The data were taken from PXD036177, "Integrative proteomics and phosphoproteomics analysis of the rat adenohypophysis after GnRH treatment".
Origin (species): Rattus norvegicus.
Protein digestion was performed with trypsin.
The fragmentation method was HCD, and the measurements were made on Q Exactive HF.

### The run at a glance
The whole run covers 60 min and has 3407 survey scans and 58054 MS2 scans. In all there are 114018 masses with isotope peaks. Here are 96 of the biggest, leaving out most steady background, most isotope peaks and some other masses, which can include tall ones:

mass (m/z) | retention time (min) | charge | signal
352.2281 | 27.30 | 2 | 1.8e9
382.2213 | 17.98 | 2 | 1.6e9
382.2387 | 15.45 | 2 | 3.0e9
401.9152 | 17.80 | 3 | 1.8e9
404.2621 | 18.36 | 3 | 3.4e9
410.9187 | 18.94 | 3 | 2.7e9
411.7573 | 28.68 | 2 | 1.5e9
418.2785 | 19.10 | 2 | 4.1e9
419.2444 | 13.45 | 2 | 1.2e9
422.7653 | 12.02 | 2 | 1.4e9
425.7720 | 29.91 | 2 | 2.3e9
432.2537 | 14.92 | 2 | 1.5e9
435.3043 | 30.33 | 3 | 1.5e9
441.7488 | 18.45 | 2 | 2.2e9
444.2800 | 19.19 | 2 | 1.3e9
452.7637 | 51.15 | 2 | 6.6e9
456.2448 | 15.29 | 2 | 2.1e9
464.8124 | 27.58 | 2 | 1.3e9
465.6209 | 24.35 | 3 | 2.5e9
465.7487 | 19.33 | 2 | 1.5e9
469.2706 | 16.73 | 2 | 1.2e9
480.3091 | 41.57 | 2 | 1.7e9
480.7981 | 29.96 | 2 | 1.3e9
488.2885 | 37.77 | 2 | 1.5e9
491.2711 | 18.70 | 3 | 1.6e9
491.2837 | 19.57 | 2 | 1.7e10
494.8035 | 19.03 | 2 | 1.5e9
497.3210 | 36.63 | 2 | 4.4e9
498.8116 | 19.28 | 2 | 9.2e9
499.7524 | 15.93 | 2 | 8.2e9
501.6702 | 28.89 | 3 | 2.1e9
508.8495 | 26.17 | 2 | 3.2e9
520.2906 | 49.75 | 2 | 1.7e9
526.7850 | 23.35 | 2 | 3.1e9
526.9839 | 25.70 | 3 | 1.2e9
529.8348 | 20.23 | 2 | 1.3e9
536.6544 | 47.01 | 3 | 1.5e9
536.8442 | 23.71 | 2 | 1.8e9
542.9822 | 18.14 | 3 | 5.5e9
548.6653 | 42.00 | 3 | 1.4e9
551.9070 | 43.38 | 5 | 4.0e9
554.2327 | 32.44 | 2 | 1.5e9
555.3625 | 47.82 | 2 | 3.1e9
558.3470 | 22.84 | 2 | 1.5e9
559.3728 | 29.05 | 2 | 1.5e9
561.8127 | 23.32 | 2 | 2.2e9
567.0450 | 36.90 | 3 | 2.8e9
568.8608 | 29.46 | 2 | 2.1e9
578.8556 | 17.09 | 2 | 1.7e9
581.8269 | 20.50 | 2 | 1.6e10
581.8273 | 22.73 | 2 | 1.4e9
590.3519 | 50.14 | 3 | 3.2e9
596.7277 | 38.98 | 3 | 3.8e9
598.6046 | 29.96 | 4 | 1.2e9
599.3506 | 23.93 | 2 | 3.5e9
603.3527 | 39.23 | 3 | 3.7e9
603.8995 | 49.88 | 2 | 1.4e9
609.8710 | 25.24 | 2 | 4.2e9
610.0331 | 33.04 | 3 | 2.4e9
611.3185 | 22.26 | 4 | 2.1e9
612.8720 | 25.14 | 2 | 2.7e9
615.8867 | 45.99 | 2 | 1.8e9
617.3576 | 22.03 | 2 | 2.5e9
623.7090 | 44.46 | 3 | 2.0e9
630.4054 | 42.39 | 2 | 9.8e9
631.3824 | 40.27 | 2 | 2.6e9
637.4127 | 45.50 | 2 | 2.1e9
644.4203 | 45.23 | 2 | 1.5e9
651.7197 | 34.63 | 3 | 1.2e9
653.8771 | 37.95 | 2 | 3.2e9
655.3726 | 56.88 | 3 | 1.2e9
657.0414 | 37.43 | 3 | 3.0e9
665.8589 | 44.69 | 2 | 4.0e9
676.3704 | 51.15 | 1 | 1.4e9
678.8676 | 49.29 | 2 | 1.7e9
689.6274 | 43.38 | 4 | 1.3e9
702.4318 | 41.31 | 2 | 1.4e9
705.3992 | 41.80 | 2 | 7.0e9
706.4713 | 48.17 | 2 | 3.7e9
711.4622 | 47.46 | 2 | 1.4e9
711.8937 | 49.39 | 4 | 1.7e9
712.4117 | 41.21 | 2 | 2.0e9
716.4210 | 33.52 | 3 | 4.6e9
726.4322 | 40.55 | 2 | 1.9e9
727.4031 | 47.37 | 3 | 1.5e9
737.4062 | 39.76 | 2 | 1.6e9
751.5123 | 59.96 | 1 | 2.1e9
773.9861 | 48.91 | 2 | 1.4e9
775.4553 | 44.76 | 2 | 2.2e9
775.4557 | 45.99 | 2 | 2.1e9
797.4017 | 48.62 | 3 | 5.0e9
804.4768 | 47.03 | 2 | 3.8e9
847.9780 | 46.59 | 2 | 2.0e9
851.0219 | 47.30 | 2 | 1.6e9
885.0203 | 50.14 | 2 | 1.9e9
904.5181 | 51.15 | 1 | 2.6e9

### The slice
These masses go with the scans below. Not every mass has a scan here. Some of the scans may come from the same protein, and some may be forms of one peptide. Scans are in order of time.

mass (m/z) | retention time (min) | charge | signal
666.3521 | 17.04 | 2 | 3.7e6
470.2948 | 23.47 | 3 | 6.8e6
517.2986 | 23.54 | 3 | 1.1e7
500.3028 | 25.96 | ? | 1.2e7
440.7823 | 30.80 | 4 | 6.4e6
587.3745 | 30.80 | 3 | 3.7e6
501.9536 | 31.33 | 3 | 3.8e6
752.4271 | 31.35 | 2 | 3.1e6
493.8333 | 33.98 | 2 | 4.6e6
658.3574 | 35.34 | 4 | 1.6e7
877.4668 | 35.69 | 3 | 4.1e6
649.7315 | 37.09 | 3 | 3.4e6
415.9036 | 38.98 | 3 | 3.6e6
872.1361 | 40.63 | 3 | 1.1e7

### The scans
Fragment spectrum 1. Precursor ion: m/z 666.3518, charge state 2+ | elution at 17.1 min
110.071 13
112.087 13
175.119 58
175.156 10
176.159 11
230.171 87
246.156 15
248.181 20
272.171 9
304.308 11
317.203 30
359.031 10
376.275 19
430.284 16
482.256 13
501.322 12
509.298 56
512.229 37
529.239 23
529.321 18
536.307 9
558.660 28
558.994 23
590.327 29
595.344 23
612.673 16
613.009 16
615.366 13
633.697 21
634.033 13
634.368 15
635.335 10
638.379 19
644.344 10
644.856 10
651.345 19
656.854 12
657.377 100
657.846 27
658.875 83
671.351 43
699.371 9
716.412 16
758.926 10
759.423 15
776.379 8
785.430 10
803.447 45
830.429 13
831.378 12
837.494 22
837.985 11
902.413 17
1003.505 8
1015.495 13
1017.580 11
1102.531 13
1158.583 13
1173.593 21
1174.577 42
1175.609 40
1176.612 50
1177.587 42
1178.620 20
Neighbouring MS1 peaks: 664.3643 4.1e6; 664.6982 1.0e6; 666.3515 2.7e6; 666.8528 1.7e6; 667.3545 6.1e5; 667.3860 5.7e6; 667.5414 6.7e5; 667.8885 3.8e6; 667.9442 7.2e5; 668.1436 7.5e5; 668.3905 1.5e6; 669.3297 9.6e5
Ion assignments: 175.119 is y1; 831.378 is y7; 902.413 is y8; 1015.495 is y9; 317.203 is b1; 430.284 is b2; 501.322 is b3; 615.366 is b4; 716.412 is b5; 803.447 is b6; 512.229 is y4-17; 785.430 is b6-18; 112.087 is imm R-17; 230.171 is intact tag
Top candidate: [TMT6plex]-SIANTSPPC[Carbamidomethyl]R (confidence 99%)
From: RNA-binding protein 33 (Rbm33, D3ZTA8)

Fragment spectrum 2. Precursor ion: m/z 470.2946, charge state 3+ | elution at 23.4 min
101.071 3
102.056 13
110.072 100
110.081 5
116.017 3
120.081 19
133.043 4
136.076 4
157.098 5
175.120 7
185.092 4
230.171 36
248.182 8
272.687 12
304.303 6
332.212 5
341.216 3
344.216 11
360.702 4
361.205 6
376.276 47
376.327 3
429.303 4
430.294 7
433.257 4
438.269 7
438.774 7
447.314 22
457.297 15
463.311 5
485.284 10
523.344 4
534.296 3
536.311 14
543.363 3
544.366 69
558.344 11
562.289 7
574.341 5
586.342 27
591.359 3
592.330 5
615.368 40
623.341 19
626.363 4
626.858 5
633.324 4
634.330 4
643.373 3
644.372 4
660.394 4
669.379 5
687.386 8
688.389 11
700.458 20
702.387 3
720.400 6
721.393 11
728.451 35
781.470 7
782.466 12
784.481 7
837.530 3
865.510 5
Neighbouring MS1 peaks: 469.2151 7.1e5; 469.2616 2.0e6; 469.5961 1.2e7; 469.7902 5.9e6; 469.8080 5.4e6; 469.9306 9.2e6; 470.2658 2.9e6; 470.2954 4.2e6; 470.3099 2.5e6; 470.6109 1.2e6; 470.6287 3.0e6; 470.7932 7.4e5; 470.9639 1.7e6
Ion assignments: 376.276 is y1; 447.314 is y2; 544.366 is y3; 272.687 is y3^2; 341.216 is y4^2; 558.344 is b3; 615.368 is b4; 728.451 is b5; 865.510 is b6; 433.257 is b6^2; 429.303 is y2-18; 700.458 is a5; 101.071 is imm Q; 110.072 is imm H; 230.171 is intact tag
Top candidate: [TMT6plex]-SIQGIHPAK[TMT6plex] (confidence 99%)
From: RNA-binding protein 33 (Rbm33, D3ZTA8)

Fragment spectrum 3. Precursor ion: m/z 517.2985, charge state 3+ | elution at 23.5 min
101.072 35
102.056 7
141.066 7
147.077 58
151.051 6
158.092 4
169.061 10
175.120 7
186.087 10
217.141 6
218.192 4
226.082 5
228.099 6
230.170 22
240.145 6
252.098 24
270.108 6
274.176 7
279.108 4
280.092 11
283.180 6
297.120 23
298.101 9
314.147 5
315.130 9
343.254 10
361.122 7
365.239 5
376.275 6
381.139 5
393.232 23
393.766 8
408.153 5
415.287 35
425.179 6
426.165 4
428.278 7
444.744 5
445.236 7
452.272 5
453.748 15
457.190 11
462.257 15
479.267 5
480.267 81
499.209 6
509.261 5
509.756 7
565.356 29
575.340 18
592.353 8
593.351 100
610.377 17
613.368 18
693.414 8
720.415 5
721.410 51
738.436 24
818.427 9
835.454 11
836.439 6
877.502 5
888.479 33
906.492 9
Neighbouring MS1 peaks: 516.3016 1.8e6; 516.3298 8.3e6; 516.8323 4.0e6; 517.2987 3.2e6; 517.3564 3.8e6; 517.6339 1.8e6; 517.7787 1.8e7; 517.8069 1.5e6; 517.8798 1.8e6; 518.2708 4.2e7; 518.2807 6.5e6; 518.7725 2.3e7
Ion assignments: 175.120 is y1; 575.340 is y5; 343.254 is b1; 818.427 is b5; 158.092 is y1-17; 101.072 is imm Q; 102.056 is imm E; 230.170 is intact tag
Top candidate: [TMT6plex]-LQMSERSILSR via the M+1 peak (confidence 45%)
From: Chromodomain-helicase-DNA-binding protein 5 (Chd5, D3ZD32), if the peptide is right

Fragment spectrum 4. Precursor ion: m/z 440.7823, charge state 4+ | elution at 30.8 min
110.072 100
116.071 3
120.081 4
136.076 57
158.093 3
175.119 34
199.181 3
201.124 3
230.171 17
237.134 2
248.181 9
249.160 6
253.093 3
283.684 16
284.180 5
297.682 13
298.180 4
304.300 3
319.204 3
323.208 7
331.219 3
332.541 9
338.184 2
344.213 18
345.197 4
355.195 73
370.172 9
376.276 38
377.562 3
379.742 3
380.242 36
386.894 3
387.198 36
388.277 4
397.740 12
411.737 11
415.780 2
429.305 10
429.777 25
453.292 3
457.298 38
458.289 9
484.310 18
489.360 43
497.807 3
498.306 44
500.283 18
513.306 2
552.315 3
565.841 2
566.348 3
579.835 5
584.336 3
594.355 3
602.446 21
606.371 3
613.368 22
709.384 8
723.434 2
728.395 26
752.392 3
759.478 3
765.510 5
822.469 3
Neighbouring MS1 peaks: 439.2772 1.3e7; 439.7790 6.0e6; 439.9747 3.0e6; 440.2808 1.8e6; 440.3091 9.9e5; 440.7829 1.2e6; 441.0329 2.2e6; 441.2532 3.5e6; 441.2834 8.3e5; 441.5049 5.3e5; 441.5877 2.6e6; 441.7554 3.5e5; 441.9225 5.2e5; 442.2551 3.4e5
Ion assignments: 376.276 is y1; 489.360 is y2; 602.446 is y3; 765.510 is y4; 759.478 is b3; 380.242 is b3^2; 429.777 is b4^2; 498.306 is b5^2; 332.541 is b5^3; 579.835 is b6^2; 386.894 is b6^3; 237.134 is int(VH); 110.072 is imm H; 136.076 is imm Y; 230.171 is intact tag
Top candidate: [TMT6plex]-K[TMT6plex]GDVHYLIK[TMT6plex] (confidence 99%)
From: Chromodomain-helicase-DNA-binding protein 5 (Chd5, D3ZD32)
Probable co-eluting peptide: [TMT6plex]-NIHDIIPDR [z=3] - 175.119 is y1; 387.198 is y3; 457.298 is b2; 500.283 is y4; 594.355 is b3; 613.368 is y5; 709.384 is b4; 728.395 is y6; 822.469 is b5

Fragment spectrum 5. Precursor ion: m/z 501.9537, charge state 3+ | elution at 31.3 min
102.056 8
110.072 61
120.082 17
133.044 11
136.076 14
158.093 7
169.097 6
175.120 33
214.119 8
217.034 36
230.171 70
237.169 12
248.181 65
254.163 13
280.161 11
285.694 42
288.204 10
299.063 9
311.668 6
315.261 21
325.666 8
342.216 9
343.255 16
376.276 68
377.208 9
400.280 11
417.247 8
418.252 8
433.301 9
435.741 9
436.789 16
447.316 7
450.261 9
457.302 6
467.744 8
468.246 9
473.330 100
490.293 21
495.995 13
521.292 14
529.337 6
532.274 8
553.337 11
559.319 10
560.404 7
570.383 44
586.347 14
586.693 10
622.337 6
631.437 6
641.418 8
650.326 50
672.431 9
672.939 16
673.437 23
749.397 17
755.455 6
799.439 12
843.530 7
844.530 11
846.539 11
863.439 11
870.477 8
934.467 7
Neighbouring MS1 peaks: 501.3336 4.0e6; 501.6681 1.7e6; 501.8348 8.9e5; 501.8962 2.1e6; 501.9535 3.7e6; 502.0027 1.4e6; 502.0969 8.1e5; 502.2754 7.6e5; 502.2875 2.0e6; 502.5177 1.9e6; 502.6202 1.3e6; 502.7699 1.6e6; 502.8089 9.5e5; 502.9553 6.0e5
Ion assignments: 376.276 is y1; 473.330 is y2; 237.169 is y2^2; 570.383 is y3; 285.694 is y3^2; 641.418 is y4; 755.455 is y5; 377.208 is b1; 490.293 is b2; 650.326 is b3; 749.397 is b4; 863.439 is b5; 934.467 is b6; 799.439 is b5-64; 870.477 is b6-64; 622.337 is a3; 133.044 is imm C(cam); 230.171 is intact tag
Top candidate: [TMT6plex]-M[Oxidation]LC[Carbamidomethyl]VNAPPK[TMT6plex] (confidence 99%)
From: Protein FAM98A (Fam98a, Q5FWT1)

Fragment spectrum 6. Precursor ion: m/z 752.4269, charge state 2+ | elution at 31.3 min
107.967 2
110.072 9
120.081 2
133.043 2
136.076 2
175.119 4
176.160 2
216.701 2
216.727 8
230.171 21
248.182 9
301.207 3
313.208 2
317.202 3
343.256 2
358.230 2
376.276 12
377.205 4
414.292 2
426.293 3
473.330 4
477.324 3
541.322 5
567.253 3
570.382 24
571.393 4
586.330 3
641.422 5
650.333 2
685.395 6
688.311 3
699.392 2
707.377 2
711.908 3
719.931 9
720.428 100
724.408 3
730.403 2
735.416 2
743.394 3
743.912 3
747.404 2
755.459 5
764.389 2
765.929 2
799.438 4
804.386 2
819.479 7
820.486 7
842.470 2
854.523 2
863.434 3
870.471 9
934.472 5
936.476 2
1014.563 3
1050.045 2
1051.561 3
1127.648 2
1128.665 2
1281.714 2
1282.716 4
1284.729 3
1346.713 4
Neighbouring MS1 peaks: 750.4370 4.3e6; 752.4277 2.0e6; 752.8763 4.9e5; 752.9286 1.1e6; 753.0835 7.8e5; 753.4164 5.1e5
Same neutral mass as scan 5, at another charge and at about the same time. The peaks in common include scan 5's b1, b5, b6, y1, y2, y3, y4 and y5.
Ion assignments: 376.276 is y1; 473.330 is y2; 570.382 is y3; 641.422 is y4; 755.459 is y5; 1014.563 is y7; 1127.648 is y8; 377.205 is b1; 863.434 is b5; 934.472 is b6; 426.293 is b2-64; 685.395 is b4-64; 799.438 is b5-64; 870.471 is b6-64; 720.428 is parent-64^2; 743.912 is parent-17^2; 133.043 is imm C(cam); 230.171 is intact tag
Top candidate: [TMT6plex]-M[Oxidation]LC[Carbamidomethyl]VNAPPK[TMT6plex] (confidence 99%)
From: Protein FAM98A (Fam98a, Q5FWT1)

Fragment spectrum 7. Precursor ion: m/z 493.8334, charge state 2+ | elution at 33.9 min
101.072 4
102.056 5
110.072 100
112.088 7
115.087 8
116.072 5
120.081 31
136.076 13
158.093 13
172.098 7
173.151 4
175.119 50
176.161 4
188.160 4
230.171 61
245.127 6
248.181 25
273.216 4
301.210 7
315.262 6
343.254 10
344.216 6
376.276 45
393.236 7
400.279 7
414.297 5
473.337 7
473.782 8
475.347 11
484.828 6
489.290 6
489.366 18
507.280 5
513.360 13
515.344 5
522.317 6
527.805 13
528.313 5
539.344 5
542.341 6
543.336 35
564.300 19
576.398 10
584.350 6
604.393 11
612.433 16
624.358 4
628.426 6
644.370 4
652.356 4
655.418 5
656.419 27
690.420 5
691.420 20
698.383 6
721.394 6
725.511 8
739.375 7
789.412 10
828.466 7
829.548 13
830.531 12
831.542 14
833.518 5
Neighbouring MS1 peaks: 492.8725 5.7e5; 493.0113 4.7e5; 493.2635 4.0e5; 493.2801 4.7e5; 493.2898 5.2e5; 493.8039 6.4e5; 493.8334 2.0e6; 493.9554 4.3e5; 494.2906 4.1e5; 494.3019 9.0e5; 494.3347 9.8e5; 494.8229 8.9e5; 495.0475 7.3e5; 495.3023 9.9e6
Ion assignments: 175.119 is y1; 301.210 is b1; 400.279 is b2; 513.360 is b3; 612.433 is b4; 725.511 is b5; 158.093 is y1-17; 245.127 is y2-17; 273.216 is a1; 484.828 is parent-18^2; 112.088 is imm R-17; 230.171 is intact tag
Top candidate: [TMT6plex]-AVIVLSR (confidence 98%)
From: Glycerophosphocholine phosphodiesterase GPCPD1 (Gpcpd1, Q80VJ4)

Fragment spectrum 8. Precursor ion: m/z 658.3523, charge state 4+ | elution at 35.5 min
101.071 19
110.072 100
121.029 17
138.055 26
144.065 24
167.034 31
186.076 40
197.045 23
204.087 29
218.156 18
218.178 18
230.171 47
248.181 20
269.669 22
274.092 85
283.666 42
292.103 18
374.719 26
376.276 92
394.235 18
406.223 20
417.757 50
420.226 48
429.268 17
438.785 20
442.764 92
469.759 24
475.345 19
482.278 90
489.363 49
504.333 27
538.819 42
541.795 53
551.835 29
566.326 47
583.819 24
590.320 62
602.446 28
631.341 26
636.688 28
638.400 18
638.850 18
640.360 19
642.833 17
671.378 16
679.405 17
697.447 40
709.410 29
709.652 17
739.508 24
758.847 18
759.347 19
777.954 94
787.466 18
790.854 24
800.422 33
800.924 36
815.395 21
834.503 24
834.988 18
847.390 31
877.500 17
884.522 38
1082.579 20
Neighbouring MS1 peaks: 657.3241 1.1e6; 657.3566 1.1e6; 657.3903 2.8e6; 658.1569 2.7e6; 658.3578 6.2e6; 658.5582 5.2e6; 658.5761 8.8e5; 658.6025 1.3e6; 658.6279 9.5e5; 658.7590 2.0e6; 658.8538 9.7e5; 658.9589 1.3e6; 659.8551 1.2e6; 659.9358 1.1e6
Ion assignments: 376.276 is y1; 504.333 is y2; 787.466 is y4; 394.235 is y4^2; 884.522 is y5; 442.764 is y5^2; 1082.579 is b8; 541.795 is b8^2; 590.320 is b9^2; 638.850 is b10^2; 800.422 is b13^2; 101.071 is imm Q; 230.171 is intact tag; 800.924 is b13^2+i
Top candidate: [TMT6plex]-GGRPNEIEPPPPEM[Oxidation]PPWQK[TMT6plex] (confidence 90%)
From: Protein FAM98A (Fam98a, Q5FWT1)

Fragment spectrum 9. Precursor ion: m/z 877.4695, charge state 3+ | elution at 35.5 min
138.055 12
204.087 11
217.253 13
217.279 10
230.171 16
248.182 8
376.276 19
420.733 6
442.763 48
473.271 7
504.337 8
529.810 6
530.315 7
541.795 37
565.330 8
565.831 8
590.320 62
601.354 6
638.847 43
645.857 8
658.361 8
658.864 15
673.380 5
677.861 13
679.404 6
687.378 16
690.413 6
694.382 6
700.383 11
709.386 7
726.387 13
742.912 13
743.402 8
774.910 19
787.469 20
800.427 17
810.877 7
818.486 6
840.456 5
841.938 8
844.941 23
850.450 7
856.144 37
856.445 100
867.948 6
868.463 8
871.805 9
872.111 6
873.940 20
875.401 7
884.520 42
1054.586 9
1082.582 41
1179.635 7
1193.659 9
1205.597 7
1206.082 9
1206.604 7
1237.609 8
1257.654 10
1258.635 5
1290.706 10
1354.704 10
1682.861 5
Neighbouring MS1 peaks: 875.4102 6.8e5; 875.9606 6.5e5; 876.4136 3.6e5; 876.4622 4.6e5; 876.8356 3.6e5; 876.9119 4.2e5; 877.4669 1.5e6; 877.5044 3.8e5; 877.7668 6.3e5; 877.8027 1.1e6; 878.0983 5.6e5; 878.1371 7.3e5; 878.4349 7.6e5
Same neutral mass as scan 8, in a different charge state and at about the same time. The peaks in common include that scan's b9^2, b10^2, b13^2, y1, y2, y4, y5 and y5^2.
Ion assignments: 376.276 is y1; 504.337 is y2; 690.413 is y3; 787.469 is y4; 884.520 is y5; 442.763 is y5^2; 1257.654 is y8; 1354.704 is y9; 677.861 is y9^2; 726.387 is y10^2; 774.910 is y11^2; 840.456 is b6; 420.733 is b6^2; 1082.582 is b8; 541.795 is b8^2; 1179.635 is b9; 590.320 is b9^2; 638.847 is b10^2; 687.378 is b11^2; 800.427 is b13^2; 873.940 is b14^2; 673.380 is y3-17; 1193.659 is y8-64; 1290.706 is y9-64; 645.857 is y9-64^2; 742.912 is y11-64^2; 694.382 is b5-17; 1054.586 is a8; 230.171 is intact tag
Top candidate: [TMT6plex]-GGRPNEIEPPPPEM[Oxidation]PPWQK[TMT6plex] (confidence 99%)
From: Protein FAM98A (Fam98a, Q5FWT1)

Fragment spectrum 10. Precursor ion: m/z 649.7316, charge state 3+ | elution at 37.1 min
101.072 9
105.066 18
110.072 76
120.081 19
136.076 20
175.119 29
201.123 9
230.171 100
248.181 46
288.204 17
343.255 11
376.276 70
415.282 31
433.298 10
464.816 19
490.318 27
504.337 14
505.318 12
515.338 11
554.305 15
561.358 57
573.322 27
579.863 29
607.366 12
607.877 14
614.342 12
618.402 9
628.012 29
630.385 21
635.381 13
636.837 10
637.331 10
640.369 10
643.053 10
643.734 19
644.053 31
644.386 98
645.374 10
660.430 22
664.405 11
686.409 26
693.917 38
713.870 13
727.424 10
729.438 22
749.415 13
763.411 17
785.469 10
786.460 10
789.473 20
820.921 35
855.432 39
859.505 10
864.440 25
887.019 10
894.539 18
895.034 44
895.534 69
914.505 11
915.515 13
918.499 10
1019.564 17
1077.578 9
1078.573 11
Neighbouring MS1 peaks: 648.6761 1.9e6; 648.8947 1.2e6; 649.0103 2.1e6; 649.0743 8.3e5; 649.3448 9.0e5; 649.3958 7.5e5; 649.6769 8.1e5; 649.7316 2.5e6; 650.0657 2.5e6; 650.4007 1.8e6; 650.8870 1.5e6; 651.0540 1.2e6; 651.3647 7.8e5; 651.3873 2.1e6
Ion assignments: 376.276 is y1; 490.318 is y2; 561.358 is y3; 660.430 is y4; 789.473 is y5; 918.499 is y6; 1019.564 is y7; 343.255 is b1; 415.282 is b3^2; 464.816 is b4^2; 515.338 is b5^2; 579.863 is b6^2; 644.386 is b7^2; 693.917 is b8^2; 729.438 is b9^2; 786.460 is b10^2; 635.381 is b7-18^2; 643.734 is parent-18^3; 644.053 is parent-17^3; 230.171 is intact tag
Top candidate: [TMT6plex]-IK[TMT6plex]EVTEEVANK[TMT6plex] (confidence 99%)
From: Mitofusin-1 (Mfn1, Q8R4Z9)

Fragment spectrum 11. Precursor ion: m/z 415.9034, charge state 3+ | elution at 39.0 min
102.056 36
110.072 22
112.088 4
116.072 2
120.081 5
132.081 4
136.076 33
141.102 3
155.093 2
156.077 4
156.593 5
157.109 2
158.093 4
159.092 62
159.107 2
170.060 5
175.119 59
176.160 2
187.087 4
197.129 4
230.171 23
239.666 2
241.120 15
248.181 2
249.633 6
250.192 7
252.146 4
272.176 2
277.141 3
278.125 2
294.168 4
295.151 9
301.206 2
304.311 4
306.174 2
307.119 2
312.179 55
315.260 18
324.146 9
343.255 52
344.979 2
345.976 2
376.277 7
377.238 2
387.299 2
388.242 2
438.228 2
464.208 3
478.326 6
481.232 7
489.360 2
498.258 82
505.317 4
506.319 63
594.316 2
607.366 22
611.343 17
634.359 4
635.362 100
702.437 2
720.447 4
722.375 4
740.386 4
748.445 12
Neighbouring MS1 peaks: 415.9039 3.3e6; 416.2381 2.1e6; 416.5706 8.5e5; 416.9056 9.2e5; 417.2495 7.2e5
Ion assignments: 175.119 is y1; 312.179 is y2; 156.593 is y2^2; 498.258 is y3; 249.633 is y3^2; 611.343 is y4; 306.174 is y4^2; 740.386 is y5; 343.255 is b1; 506.319 is b2; 635.362 is b3; 748.445 is b4; 157.109 is y1-18; 158.093 is y1-17; 294.168 is y2-18; 295.151 is y2-17; 481.232 is y3-17; 241.120 is y3-17^2; 594.316 is y4-17; 722.375 is y5-18; 315.260 is a1; 478.326 is a2; 607.366 is a3; 720.447 is a4; 324.146 is int(WH); 102.056 is imm E; 110.072 is imm H; 112.088 is imm R-17; 136.076 is imm Y; 159.092 is imm W; 230.171 is intact tag
Top candidate: [TMT6plex]-IYEIWHR (confidence 99%)
From: Chromodomain-helicase-DNA-binding protein 5 (Chd5, D3ZD32)

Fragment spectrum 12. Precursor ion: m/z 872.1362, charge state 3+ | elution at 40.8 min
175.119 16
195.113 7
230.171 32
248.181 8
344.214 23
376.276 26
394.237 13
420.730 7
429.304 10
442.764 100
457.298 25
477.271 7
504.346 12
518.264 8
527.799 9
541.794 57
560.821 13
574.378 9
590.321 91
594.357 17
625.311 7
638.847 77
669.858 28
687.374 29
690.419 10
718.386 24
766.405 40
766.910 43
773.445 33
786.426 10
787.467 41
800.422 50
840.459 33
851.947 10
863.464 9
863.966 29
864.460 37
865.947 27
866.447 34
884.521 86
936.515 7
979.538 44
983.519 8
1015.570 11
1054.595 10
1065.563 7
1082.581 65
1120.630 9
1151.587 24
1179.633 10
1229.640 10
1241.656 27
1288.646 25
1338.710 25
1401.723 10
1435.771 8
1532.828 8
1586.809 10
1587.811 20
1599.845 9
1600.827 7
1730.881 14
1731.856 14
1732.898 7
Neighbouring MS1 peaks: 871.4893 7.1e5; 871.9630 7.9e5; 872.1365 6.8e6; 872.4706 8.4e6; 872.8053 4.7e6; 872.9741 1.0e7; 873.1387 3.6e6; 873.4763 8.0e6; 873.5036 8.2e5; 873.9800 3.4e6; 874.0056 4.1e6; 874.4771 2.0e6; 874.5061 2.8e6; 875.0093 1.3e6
Against scan 8, the neutral mass is about 15.99 Da lighter. The peaks in common include scan 8's b9^2, b10^2, b13^2, y1, y4, y4^2, y5 and y5^2.
Ion assignments: 376.276 is y1; 690.419 is y3; 787.467 is y4; 394.237 is y4^2; 884.521 is y5; 442.764 is y5^2; 1015.570 is y6; 1241.656 is y8; 1338.710 is y9; 669.858 is y9^2; 1435.771 is y10; 718.386 is y10^2; 1532.828 is y11; 766.910 is y11^2; 344.214 is b2; 840.459 is b6; 420.730 is b6^2; 477.271 is b7^2; 1082.581 is b8; 541.794 is b8^2; 1179.633 is b9; 590.321 is b9^2; 638.847 is b10^2; 687.374 is b11^2; 1599.845 is b13; 800.422 is b13^2; 1730.881 is b14; 865.947 is b14^2; 936.515 is b7-17; 1065.563 is b8-17; 195.113 is int(PP); 518.264 is int(PPPPE); 230.171 is intact tag; 866.447 is b14^2+i
Top candidate: [TMT6plex]-GGRPNEIEPPPPEMPPWQK[TMT6plex] (confidence 99%)
From: Protein FAM98A (Fam98a, Q5FWT1)
Probable co-eluting peptide: [TMT6plex]-NLHGDGIALWYTR [z=2] - 175.119 is y1; 457.298 is b2; 594.357 is b3; 625.311 is y4; 766.405 is b5; 979.538 is y8; 1120.630 is b9; 1151.587 is y10; 1288.646 is y11; 1401.723 is y12

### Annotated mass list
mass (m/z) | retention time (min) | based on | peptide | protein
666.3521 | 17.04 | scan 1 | [TMT6plex]-SIANTSPPC[Carbamidomethyl]R | Rbm33
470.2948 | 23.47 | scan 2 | [TMT6plex]-SIQGIHPAK[TMT6plex] | Rbm33
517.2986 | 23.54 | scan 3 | [TMT6plex]-LQMSERSILSR via the M+1 peak (only a guess) | Chd5, if the peptide is right
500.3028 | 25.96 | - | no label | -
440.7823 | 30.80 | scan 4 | [TMT6plex]-K[TMT6plex]GDVHYLIK[TMT6plex] | Chd5
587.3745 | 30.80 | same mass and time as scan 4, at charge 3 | [TMT6plex]-K[TMT6plex]GDVHYLIK[TMT6plex] | Chd5
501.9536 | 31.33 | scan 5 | [TMT6plex]-M[Oxidation]LC[Carbamidomethyl]VNAPPK[TMT6plex] | Fam98a
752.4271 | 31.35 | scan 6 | [TMT6plex]-M[Oxidation]LC[Carbamidomethyl]VNAPPK[TMT6plex] | Fam98a
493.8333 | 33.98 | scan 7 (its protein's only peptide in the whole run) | [TMT6plex]-AVIVLSR | Gpcpd1 (rests on one peptide)
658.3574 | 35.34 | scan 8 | [TMT6plex]-GGRPNEIEPPPPEM[Oxidation]PPWQK[TMT6plex] | Fam98a
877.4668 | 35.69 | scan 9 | [TMT6plex]-GGRPNEIEPPPPEM[Oxidation]PPWQK[TMT6plex] | Fam98a
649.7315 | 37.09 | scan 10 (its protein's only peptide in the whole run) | [TMT6plex]-IK[TMT6plex]EVTEEVANK[TMT6plex] | Mfn1 (rests on one peptide)
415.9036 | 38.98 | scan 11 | [TMT6plex]-IYEIWHR | Chd5
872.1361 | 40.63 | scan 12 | [TMT6plex]-GGRPNEIEPPPPEMPPWQK[TMT6plex] | Fam98a

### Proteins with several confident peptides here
- Scans 1 and 2: 2 peptides of RNA-binding protein 33 (Rbm33, D3ZTA8). These scans cover residues 785-794 and 1106-1114 of its 1223 residues.
- Scans 4 and 11: 2 peptides of Chromodomain-helicase-DNA-binding protein 5 (Chd5, D3ZD32). These scans cover residues 603-611 and 1726-1732 of its 1948 residues. Scan 3 may belong here too.
- Scans 5, 6, 8, 9 and 12: 2 peptides of Protein FAM98A (Fam98a, Q5FWT1). These scans cover residues 124-132 and 306-324 of its 515 residues.